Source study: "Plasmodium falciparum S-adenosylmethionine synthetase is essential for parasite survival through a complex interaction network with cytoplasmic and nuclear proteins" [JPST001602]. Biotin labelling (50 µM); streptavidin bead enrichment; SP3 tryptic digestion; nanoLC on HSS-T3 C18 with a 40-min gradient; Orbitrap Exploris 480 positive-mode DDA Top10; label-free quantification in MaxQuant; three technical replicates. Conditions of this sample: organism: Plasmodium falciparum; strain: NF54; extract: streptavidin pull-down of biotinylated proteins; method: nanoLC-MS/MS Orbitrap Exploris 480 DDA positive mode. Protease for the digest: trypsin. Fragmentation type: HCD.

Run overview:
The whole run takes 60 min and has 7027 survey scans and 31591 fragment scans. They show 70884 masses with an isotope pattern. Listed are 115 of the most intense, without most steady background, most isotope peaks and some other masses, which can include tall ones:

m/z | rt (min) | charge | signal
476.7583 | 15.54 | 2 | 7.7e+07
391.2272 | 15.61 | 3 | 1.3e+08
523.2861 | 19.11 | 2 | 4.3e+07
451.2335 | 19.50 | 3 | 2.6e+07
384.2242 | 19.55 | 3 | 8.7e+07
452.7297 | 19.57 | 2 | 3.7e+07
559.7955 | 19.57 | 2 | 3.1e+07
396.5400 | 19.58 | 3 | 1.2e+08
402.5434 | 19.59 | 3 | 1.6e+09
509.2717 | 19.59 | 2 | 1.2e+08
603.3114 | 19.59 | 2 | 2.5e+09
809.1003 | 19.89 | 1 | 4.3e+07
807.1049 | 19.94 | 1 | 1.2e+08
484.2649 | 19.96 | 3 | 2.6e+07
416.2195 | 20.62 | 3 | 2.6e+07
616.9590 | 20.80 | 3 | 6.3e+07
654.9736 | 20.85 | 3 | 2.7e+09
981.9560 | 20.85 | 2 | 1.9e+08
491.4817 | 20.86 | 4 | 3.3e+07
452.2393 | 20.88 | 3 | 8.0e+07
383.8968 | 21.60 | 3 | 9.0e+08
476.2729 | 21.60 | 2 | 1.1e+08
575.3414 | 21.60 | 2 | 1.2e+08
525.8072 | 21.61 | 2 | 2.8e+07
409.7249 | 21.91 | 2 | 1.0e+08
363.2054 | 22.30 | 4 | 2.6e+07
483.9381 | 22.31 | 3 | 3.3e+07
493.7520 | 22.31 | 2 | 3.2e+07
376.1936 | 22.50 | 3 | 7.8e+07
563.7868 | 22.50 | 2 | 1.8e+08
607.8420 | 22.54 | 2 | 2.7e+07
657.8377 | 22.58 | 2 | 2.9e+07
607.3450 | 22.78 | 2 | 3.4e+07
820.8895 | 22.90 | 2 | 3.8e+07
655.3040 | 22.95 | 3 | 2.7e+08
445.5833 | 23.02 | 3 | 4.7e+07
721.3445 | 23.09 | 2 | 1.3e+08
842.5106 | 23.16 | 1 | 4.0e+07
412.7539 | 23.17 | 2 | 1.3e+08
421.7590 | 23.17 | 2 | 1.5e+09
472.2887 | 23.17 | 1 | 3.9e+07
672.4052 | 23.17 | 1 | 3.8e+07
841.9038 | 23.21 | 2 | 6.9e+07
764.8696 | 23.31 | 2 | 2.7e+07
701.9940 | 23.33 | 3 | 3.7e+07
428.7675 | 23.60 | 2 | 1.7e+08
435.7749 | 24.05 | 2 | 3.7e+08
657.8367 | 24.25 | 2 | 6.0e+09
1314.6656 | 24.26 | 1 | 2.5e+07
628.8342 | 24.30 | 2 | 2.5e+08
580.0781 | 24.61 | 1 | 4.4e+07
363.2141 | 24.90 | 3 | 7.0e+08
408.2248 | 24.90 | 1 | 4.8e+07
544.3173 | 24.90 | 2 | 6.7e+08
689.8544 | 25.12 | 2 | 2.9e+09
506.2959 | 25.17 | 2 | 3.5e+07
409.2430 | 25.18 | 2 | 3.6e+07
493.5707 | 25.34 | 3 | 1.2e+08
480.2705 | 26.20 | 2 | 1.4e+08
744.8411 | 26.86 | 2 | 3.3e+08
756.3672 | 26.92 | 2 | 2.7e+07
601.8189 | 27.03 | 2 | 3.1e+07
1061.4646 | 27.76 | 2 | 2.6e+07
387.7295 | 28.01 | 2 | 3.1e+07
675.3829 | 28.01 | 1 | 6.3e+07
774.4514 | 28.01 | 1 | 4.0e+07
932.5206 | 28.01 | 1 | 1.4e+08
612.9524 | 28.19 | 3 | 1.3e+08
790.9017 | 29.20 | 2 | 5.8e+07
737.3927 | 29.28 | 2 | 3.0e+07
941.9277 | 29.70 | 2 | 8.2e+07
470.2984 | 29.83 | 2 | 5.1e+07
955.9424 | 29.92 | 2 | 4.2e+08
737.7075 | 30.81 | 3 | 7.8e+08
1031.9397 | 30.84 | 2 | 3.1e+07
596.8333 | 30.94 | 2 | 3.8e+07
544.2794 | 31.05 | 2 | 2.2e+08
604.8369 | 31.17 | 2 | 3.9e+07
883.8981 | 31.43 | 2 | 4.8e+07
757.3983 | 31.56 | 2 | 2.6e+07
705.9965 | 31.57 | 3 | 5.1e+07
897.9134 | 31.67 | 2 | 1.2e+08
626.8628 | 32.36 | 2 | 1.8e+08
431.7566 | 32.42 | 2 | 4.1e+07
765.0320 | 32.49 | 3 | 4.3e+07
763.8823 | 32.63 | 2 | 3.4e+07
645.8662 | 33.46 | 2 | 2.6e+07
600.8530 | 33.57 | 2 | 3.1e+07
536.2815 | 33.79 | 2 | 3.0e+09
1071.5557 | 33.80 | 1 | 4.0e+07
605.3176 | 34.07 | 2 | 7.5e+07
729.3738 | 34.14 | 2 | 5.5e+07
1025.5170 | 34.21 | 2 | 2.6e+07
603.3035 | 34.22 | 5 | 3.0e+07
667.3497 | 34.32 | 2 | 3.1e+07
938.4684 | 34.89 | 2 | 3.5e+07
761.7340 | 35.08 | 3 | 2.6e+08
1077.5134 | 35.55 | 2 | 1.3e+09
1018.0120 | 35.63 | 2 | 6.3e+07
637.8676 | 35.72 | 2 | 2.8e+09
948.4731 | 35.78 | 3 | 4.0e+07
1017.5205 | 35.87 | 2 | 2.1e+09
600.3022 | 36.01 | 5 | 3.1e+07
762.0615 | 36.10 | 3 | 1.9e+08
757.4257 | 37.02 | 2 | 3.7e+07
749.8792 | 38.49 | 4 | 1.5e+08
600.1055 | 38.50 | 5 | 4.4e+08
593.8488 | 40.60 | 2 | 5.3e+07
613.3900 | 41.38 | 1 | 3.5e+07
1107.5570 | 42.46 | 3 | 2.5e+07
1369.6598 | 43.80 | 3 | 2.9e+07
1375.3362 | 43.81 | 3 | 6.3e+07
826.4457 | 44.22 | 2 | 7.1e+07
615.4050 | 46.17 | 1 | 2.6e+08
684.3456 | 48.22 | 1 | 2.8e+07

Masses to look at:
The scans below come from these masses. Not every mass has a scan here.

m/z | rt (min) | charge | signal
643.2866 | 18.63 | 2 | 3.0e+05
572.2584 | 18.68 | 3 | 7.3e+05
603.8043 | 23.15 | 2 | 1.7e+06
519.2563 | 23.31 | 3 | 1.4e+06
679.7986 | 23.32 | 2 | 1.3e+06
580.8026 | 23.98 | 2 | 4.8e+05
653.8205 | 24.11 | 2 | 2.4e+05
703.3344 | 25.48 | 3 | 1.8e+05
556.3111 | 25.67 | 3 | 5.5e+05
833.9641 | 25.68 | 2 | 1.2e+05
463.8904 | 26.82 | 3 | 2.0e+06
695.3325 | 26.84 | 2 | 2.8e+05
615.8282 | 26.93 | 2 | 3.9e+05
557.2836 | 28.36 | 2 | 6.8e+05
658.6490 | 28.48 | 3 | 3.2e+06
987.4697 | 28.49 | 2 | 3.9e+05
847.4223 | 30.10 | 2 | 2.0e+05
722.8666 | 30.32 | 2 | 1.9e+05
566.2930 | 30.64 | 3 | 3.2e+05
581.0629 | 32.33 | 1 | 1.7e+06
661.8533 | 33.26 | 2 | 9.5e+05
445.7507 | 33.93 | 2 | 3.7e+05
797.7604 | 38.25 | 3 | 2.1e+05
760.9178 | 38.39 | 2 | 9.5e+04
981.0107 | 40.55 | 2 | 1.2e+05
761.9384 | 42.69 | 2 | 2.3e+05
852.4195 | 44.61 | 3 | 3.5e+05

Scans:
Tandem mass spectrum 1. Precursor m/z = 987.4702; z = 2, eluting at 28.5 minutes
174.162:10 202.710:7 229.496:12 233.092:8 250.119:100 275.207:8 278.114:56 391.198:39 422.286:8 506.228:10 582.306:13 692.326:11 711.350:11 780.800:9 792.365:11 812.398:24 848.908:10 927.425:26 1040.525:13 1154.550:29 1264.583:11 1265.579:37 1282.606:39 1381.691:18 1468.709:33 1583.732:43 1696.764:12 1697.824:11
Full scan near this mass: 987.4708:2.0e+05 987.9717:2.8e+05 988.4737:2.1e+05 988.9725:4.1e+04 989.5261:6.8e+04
Peptide: NYLDSVQNLDTEC(+57.02)FKK
Certainty: near certain
Labelled peaks: 275.207 y2 | 582.306 y4 | 711.350 y5 | 812.398 y6 | 927.425 y7 | 1154.550 y9 | 1282.606 y10 | 1381.691 y11 | 1468.709 y12 | 1583.732 y13 | 792.365 y13++ | 848.908 y14++ | 278.114 b2 | 391.198 b3 | 506.228 b4 | 692.326 b6 | 1265.579 y10-NH3 | 250.119 a2

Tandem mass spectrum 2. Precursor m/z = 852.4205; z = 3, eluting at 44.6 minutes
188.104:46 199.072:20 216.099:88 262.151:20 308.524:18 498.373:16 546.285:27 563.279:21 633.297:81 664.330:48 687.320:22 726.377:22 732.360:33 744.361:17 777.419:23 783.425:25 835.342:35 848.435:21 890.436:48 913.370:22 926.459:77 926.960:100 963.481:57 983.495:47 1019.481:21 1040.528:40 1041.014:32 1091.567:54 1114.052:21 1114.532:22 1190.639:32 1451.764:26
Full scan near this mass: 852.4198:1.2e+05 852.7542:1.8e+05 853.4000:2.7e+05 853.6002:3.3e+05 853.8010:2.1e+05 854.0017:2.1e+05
Peptide: NTNFNLGDDINFVKDAITSATER
Certainty: very likely
Labelled peaks: 563.279 y5 | 664.330 y6 | 777.419 y7 | 848.435 y8 | 963.481 y9 | 1091.567 y10 | 546.285 y10++ | 1190.639 y11 | 1451.764 y13 | 726.377 y13++ | 926.459 y17++ | 216.099 b2 | 199.072 b2-NH3 | 687.320 b6-NH3 | 188.104 a2 | 926.960 y17++ isotope

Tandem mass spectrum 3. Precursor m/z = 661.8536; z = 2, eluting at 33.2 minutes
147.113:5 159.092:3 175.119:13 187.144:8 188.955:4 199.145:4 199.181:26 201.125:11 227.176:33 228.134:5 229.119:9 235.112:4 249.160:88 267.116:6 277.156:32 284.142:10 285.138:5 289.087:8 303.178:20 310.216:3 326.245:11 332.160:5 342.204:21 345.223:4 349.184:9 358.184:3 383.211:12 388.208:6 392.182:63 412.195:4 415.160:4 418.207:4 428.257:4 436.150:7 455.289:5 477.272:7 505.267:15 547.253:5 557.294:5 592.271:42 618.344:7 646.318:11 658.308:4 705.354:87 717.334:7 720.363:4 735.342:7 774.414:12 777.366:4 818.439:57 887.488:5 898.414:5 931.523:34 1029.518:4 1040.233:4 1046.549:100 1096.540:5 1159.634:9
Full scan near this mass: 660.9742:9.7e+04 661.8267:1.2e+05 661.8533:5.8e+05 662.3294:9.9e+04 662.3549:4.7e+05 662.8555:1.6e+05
Peptide: YLDLLINESSR
Certainty: near certain
Labelled peaks: 175.119 y1 | 349.184 y3 | 592.271 y5 | 705.354 y6 | 818.439 y7 | 931.523 y8 | 1046.549 y9 | 1159.634 y10 | 277.156 b2 | 392.182 b3 | 505.267 b4 | 332.160 y3-NH3 | 1029.518 y9-NH3 | 249.160 a2 | 477.272 a4 | 199.181 int. LL-CO | 201.125 int. LD-CO | 227.176 int. LL | 228.134 int. IN | 229.119 int. LD | 342.204 int. LDL | 455.289 int. LDLL

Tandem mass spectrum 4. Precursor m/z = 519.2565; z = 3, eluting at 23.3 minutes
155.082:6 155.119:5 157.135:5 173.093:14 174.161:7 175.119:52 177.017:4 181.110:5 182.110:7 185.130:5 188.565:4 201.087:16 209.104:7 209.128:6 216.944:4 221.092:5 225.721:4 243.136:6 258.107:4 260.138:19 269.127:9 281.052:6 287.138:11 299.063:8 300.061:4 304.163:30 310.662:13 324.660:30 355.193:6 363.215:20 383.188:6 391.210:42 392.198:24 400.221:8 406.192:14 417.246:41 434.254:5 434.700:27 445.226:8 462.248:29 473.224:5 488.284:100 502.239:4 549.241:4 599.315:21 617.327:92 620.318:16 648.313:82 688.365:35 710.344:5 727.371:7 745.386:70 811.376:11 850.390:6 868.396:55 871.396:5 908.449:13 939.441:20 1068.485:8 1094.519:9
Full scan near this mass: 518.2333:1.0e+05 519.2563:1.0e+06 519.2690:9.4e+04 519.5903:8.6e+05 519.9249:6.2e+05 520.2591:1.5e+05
Peptide: unknown

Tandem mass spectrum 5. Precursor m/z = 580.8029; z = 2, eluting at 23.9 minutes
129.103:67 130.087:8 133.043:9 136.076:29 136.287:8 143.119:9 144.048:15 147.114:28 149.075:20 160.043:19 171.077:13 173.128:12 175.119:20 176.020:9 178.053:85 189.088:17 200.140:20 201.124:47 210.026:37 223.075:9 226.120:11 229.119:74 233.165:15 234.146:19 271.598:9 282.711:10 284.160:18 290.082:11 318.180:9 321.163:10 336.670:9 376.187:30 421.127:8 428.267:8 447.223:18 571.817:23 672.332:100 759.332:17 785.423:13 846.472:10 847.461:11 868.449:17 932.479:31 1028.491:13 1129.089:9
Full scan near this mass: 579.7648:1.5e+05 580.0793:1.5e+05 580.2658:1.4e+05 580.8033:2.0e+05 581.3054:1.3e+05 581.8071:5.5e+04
Peptide: VEFIPQEGNK
Certainty: near certain
Labelled peaks: 147.114 y1 | 318.180 y3 | 447.223 y4 | 672.332 y6 | 336.670 y6++ | 785.423 y7 | 932.479 y8 | 229.119 b2 | 376.187 b3 | 129.103 y1-H2O | 130.087 y1-NH3 | 201.124 a2

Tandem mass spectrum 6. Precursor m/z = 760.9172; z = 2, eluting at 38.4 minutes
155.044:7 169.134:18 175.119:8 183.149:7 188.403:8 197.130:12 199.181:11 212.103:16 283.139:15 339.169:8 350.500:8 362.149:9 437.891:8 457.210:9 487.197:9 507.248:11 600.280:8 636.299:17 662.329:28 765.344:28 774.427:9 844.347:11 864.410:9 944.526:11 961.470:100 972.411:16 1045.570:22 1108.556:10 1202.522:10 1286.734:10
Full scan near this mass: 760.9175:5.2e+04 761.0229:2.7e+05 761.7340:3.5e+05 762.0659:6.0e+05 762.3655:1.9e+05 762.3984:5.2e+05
Peptide: AYQLTGLNWIVSR
Certainty: very likely
Labelled peaks: 175.119 y1 | 774.427 y6 | 944.526 y8 | 1045.570 y9 | 1286.734 y11

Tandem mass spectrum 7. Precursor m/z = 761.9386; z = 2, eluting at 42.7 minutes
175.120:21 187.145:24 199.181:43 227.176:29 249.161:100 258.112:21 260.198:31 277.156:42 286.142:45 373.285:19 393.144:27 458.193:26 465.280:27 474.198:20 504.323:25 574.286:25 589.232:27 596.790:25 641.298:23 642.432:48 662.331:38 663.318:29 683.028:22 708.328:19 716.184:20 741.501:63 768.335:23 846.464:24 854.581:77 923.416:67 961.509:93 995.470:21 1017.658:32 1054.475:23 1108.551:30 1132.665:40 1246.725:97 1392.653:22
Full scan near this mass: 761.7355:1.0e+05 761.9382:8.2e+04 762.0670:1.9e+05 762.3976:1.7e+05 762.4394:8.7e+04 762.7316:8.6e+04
Peptide: IYNDYLVLQLIR
Certainty: near certain
Labelled peaks: 175.120 y1 | 642.432 y5 | 741.501 y6 | 854.581 y7 | 1017.658 y8 | 1132.665 y9 | 1246.725 y10 | 277.156 b2 | 249.161 a2 | 393.144 int. YND

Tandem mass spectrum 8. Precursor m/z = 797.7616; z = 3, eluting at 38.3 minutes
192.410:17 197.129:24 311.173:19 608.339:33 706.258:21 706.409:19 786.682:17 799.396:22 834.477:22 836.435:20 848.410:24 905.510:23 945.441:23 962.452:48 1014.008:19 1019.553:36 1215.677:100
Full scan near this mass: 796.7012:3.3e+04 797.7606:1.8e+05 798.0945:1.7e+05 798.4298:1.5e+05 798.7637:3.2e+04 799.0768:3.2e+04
Peptide: NEKLESFNLTPVNAQFIDAIK
Certainty: very likely
Labelled peaks: 706.409 y6 | 834.477 y7 | 905.510 y8 | 1019.553 y9 | 1215.677 y11 | 608.339 y11++ | 848.410 b7 | 962.452 b8 | 945.441 b8-NH3 | 197.129 int. PV | 311.173 int. PVN

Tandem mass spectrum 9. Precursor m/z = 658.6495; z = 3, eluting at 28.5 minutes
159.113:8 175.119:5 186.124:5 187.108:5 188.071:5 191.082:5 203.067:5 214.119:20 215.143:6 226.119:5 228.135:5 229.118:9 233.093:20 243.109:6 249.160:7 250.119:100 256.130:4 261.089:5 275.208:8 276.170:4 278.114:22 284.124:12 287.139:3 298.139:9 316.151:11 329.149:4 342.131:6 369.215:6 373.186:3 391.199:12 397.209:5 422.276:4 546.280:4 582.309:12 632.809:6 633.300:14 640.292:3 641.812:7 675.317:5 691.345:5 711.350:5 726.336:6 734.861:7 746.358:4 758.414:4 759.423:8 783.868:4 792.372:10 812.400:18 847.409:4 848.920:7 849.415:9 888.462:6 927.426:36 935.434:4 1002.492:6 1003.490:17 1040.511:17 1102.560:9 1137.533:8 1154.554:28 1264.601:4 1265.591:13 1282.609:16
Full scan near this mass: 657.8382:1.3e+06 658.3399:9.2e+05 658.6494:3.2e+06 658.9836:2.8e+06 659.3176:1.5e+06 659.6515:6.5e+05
The same neutral mass as scan 1, at another charge and at about the same time. Shared peaks include scan 1's y4, y5, y6, y7, y9, y10, y13++ and y14++.
Peptide: NYLDSVQNLDTEC(+57.02)FKK
Certainty: near certain
Labelled peaks: 275.208 y2 | 422.276 y3 | 582.309 y4 | 711.350 y5 | 812.400 y6 | 927.426 y7 | 1040.511 y8 | 1154.554 y9 | 1282.609 y10 | 641.812 y10++ | 691.345 y11++ | 734.861 y12++ | 792.372 y13++ | 848.920 y14++ | 278.114 b2 | 391.199 b3 | 1137.533 y9-NH3 | 1264.601 y10-H2O | 1265.591 y10-NH3 | 632.809 y10-H2O++ | 633.300 y10-NH3++ | 783.868 y13-NH3++ | 261.089 b2-NH3 | 373.186 b3-H2O | 250.119 a2 | 159.113 int. SV-CO | 187.108 int. SV | 203.067 int. DS | 228.135 int. VQ | 229.118 int. LD | 243.109 int. QN | 276.170 int. FK | 298.139 int. LDS-H2O | 316.151 int. LDS | 849.415 y14++ isotope

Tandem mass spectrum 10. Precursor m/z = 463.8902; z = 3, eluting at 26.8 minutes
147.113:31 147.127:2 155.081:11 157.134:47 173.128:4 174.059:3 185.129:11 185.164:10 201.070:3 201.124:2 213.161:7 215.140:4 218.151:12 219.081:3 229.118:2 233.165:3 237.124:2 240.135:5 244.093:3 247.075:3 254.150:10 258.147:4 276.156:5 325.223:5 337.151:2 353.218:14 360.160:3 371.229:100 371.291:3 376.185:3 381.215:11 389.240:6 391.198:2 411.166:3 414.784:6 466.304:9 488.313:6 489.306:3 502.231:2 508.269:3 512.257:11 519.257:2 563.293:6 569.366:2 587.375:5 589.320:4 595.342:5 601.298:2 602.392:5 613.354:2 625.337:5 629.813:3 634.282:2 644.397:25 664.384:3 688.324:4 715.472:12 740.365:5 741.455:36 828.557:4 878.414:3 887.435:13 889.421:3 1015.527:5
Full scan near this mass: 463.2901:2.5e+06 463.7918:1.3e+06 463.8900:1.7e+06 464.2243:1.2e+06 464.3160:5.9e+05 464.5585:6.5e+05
Peptide: MDQKFDLMYAK
Certainty: near certain
Labelled peaks: 147.113 y1 | 218.151 y2 | 381.215 y3 | 512.257 y4 | 625.337 y5 | 740.365 y6 | 887.435 y7 | 1015.527 y8 | 508.269 y8++ | 629.813 y10++ | 247.075 b2 | 878.414 b7 | 201.124 y2-NH3 | 563.293 y9-H2O++ | 219.081 a2 | 360.160 int. DLM | 376.185 int. FDL | 391.198 int. KFD | 519.257 int. DQKF
Probably mixed in: ALPGVVIEK/2 at m/z 463.29, with 185.129 b2 | 276.156 y2 | 389.240 y3 | 488.313 y4 | 587.375 y5 | 644.397 y6 | 741.455 y7

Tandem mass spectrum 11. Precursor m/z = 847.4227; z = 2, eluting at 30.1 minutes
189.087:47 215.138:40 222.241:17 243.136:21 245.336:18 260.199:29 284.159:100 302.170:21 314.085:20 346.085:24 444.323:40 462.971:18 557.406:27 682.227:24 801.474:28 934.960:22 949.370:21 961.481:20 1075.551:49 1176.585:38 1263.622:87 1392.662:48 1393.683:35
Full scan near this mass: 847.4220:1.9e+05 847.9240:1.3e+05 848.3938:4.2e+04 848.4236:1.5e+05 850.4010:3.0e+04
Peptide: STIESTNC(+57.02)DEIALLK
Certainty: near certain
Labelled peaks: 260.199 y2 | 444.323 y4 | 557.406 y5 | 801.474 y7 | 1075.551 y9 | 1176.585 y10 | 1263.622 y11 | 1392.662 y12 | 189.087 b2 | 302.170 b3 | 284.159 b3-H2O | 215.138 int. TI | 243.136 int. IE

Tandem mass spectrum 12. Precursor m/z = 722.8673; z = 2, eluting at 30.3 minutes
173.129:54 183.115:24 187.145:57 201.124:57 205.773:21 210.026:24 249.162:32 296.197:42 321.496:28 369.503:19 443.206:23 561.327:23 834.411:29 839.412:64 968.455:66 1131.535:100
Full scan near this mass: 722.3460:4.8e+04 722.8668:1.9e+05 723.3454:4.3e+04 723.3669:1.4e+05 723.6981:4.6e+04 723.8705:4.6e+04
Peptide: VTIYEYDVDLSK
Certainty: very likely
Labelled peaks: 561.327 y5 | 839.412 y7 | 968.455 y8 | 1131.535 y9 | 201.124 b2 | 183.115 b2-H2O | 296.197 b3-H2O | 173.129 a2

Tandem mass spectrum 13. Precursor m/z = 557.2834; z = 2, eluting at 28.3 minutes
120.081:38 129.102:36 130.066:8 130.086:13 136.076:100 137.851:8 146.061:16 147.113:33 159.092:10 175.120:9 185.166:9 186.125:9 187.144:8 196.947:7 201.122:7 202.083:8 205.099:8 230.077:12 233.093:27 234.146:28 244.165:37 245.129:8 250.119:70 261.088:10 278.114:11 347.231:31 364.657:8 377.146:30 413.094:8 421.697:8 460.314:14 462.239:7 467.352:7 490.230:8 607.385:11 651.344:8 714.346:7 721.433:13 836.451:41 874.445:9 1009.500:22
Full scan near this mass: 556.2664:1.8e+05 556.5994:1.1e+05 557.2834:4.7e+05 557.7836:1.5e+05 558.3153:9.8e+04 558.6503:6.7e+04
Peptide: NYDNFILSK
Certainty: near certain
Labelled peaks: 147.113 y1 | 234.146 y2 | 347.231 y3 | 460.314 y4 | 607.385 y5 | 721.433 y6 | 836.451 y7 | 278.114 b2 | 129.102 y1-H2O | 130.086 y1-NH3 | 261.088 b2-NH3 | 250.119 a2 | 201.122 int. LS | 202.083 int. DN-CO | 230.077 int. DN | 377.146 int. DNF | 490.230 int. DNFI | 120.081 Imm-F | 136.076 Imm-Y

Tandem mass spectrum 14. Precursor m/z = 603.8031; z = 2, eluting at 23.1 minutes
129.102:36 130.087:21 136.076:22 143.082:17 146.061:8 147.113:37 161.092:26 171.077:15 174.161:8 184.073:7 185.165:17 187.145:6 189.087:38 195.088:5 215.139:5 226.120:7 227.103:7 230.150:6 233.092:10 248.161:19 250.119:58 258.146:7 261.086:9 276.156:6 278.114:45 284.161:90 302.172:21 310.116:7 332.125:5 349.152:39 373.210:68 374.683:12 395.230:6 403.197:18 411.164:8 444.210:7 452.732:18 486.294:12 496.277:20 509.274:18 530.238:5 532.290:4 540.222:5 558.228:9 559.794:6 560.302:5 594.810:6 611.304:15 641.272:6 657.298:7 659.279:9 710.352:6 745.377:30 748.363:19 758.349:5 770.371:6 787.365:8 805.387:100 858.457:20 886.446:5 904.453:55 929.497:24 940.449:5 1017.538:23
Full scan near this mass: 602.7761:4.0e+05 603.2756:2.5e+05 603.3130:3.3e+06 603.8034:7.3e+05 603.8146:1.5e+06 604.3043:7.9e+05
Peptide: NYAIGSDIPEK
Certainty: toss-up
Other contenders: NYALGSDIPEK, toss-up
Leucine and isoleucine cannot be told apart here.
Labelled peaks (first sequence): 147.113 y1 | 276.156 y2 | 373.210 y3 | 486.294 y4 | 745.377 y7 | 858.457 y8 | 929.497 y9 | 278.114 b2 | 349.152 b3 | 129.102 y1-H2O | 130.087 y1-NH3 | 258.146 y2-H2O | 261.086 b2-NH3 | 332.125 b3-NH3 | 250.119 a2 | 136.076 Imm-Y
Probably mixed in: STLVGHDTFTK/2 at m/z 603.31, with 189.087 b2 | 248.161 y2 | 302.172 b3 | 395.230 y3 | 496.277 y4 | 611.304 y5 | 710.352 b7 | 748.363 y6 | 805.387 y7 | 904.453 y8 | 1017.538 y9

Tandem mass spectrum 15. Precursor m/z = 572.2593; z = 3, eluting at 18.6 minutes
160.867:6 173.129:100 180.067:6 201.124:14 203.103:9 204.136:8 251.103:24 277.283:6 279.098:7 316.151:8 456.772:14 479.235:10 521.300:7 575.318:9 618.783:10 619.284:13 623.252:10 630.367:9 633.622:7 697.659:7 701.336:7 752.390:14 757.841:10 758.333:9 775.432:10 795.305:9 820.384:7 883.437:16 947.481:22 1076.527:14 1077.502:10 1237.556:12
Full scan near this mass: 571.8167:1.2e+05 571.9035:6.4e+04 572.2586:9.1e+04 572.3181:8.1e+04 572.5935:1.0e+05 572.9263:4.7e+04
Peptide: SIDYC(+57.02)EGDSLNEKGK
Certainty: near certain
Labelled peaks: 204.136 y2 | 575.318 y5 | 775.432 y7 | 947.481 y9 | 1076.527 y10 | 618.783 y11++ | 201.124 b2 | 316.151 b3 | 173.129 a2 | 251.103 int. DY-CO | 279.098 int. DY | 619.284 y11++ isotope

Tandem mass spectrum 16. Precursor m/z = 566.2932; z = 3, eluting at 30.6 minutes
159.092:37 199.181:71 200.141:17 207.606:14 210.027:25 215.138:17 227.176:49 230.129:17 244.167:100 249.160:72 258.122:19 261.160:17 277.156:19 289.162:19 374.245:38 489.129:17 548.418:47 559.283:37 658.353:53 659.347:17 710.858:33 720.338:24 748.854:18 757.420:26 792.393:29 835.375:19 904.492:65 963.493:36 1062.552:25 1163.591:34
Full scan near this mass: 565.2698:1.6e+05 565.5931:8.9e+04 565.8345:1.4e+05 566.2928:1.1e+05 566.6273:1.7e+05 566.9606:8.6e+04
Peptide: IYAWTVKDFAEEPK
Certainty: near certain
Labelled peaks: 244.167 y2 | 835.375 y7 | 963.493 y8 | 1062.552 y9 | 1163.591 y10 | 710.858 y12++ | 792.393 y13++ | 277.156 b2 | 249.160 a2 | 159.092 Imm-W
Probably mixed in: IIFVVGGPGSGK/2 at m/z 565.83, with 227.176 b2 | 374.245 b3 | 559.283 y7 | 658.353 y8 | 757.420 y9 | 904.492 y10

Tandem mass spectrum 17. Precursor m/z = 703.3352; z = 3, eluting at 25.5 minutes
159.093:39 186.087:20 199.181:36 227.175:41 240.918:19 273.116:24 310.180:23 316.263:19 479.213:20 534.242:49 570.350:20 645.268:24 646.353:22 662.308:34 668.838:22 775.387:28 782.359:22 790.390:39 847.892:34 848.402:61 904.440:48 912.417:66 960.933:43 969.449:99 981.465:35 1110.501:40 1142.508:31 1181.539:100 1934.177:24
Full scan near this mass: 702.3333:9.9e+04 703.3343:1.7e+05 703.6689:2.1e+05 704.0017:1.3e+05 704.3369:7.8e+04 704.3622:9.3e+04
Peptide: GLNEDNERIYELQNNMR
Certainty: near certain
Labelled peaks: 534.242 y4 | 662.308 y5 | 775.387 y6 | 904.440 y7 | 668.838 y10++ | 790.390 y12++ | 847.892 y13++ | 912.417 y14++ | 969.449 y15++ | 645.268 y5-NH3 | 960.933 y15-NH3++ | 848.402 y13++ isotope

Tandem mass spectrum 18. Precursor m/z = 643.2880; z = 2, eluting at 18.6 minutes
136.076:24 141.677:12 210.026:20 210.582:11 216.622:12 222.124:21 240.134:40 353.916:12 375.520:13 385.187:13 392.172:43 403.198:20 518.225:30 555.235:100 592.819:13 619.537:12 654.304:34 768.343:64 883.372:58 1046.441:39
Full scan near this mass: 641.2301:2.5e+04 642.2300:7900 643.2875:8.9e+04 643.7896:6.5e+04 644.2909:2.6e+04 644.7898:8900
Peptide: (-17.03)-QKYDNVYGC(+57.02)R
Certainty: near certain
Labelled peaks: 392.172 y3 | 555.235 y4 | 654.304 y5 | 768.343 y6 | 883.372 y7 | 1046.441 y8 | 240.134 b2 | 403.198 b3 | 518.225 b4 | 222.124 b2-H2O | 385.187 b3-H2O | 136.076 Imm-Y

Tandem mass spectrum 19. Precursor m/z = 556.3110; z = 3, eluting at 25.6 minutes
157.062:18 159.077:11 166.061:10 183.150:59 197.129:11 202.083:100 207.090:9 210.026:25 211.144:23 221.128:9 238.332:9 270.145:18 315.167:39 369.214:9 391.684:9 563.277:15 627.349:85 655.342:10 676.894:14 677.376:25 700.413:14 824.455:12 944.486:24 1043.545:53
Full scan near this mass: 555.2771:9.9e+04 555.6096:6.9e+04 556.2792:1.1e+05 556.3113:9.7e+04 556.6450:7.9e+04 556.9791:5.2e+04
Peptide: SNIVPIVEDARQPTK
Certainty: very likely
Labelled peaks: 700.413 y6 | 944.486 y8 | 1043.545 y9 | 627.349 y11++ | 202.083 b2 | 315.167 b3 | 183.150 int. PI-CO | 197.129 int. VP | 211.144 int. PI

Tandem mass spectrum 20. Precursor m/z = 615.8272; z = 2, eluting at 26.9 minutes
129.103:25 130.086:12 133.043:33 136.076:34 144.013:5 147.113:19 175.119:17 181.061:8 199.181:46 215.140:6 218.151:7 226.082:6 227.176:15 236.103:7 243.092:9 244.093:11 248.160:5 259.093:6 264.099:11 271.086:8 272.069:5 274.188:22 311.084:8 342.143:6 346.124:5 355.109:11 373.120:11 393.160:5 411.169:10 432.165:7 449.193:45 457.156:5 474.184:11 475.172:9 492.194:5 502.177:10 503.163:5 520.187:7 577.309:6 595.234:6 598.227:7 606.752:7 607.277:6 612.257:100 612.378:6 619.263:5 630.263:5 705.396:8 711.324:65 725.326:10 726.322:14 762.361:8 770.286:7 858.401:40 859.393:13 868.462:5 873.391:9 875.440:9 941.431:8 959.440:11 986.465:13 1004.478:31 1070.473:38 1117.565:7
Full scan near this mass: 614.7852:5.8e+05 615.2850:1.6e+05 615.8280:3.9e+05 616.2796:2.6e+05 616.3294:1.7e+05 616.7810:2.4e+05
Peptide: IIELEEEVEK
Certainty: near certain
Labelled peaks: 147.113 y1 | 762.361 y6 | 875.440 y7 | 1004.478 y8 | 1117.565 y9 | 227.176 b2 | 129.103 y1-H2O | 130.086 y1-NH3 | 986.465 y8-H2O | 199.181 a2

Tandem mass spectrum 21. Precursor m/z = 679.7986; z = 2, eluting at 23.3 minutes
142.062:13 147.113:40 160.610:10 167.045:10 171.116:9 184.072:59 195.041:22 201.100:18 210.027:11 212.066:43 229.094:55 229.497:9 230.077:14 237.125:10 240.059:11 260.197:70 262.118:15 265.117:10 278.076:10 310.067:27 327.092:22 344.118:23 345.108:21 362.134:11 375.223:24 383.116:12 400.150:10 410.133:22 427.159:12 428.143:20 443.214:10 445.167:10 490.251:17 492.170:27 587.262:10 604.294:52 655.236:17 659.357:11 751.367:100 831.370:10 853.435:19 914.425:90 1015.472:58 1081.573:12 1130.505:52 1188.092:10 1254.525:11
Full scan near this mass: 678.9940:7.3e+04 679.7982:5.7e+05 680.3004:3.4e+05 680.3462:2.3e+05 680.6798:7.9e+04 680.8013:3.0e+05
Peptide: NNDTYFNDDIK
Certainty: near certain
Labelled peaks: 147.113 y1 | 260.197 y2 | 375.223 y3 | 490.251 y4 | 604.294 y5 | 751.367 y6 | 914.425 y7 | 1015.472 y8 | 1130.505 y9 | 229.094 b2 | 344.118 b3 | 445.167 b4 | 587.262 y5-NH3 | 212.066 b2-NH3 | 327.092 b3-NH3 | 427.159 b4-H2O | 428.143 b4-NH3 | 201.100 a2 | 230.077 int. ND | 237.125 int. TY-CO | 262.118 int. FN | 265.117 int. TY | 492.170 int. FNDD

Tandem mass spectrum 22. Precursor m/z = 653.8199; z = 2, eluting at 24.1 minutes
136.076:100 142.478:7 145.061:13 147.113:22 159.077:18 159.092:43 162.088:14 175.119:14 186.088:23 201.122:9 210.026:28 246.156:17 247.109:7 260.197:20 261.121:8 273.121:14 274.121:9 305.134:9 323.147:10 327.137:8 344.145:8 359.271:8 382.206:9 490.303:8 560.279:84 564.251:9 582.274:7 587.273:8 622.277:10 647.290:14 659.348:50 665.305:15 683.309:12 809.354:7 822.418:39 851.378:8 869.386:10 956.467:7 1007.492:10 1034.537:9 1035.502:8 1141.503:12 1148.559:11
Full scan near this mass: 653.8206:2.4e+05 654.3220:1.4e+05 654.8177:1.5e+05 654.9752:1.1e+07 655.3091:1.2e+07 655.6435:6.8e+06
Peptide: SANDNDTVMVIK
Certainty: very likely
Labelled peaks: 147.113 y1 | 260.197 y2 | 359.271 y3 | 490.303 y4 | 1034.537 y9 | 1148.559 y10 | 159.077 b2 | 273.121 b3

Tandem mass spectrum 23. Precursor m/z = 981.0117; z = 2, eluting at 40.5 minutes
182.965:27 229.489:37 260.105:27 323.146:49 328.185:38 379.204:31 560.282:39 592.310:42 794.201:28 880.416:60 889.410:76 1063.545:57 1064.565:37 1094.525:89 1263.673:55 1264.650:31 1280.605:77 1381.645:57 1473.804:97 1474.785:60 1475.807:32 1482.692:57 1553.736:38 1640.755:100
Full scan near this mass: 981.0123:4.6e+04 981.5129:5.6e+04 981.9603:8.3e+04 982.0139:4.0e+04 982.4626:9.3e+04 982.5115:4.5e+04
Peptide: LDVC(+57.02)PLSLGLETAGGVMTK
Certainty: very likely
Labelled peaks: 379.204 y3 | 592.310 y6 | 1063.545 y11 | 1263.673 y13 | 1473.804 y15 | 328.185 b3

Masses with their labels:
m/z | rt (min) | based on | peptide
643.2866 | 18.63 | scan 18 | (-17.03)-QKYDNVYGC(+57.02)R
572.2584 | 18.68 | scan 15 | SIDYC(+57.02)EGDSLNEKGK
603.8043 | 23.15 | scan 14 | NYAIGSDIPEK (I or L uncertain)
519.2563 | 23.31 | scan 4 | not assigned
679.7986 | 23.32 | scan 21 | NNDTYFNDDIK
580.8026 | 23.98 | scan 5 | VEFIPQEGNK
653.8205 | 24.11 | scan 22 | SANDNDTVMVIK
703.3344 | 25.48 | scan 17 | GLNEDNERIYELQNNMR
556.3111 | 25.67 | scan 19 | SNIVPIVEDARQPTK
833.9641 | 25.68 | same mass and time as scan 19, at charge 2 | SNIVPIVEDARQPTK
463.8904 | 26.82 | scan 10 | MDQKFDLMYAK
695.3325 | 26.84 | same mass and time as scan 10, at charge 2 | MDQKFDLMYAK
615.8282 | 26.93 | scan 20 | IIELEEEVEK
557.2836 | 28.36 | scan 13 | NYDNFILSK
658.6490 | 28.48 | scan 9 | NYLDSVQNLDTEC(+57.02)FKK
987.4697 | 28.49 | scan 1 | NYLDSVQNLDTEC(+57.02)FKK
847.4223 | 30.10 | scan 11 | STIESTNC(+57.02)DEIALLK
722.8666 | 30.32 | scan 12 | VTIYEYDVDLSK
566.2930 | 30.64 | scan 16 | IYAWTVKDFAEEPK
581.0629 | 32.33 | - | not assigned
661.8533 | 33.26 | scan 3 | YLDLLINESSR
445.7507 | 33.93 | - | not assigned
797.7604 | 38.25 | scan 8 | NEKLESFNLTPVNAQFIDAIK
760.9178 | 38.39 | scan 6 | AYQLTGLNWIVSR
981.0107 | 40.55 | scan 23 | LDVC(+57.02)PLSLGLETAGGVMTK
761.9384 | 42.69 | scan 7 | IYNDYLVLQLIR
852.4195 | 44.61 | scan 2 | NTNFNLGDDINFVKDAITSATER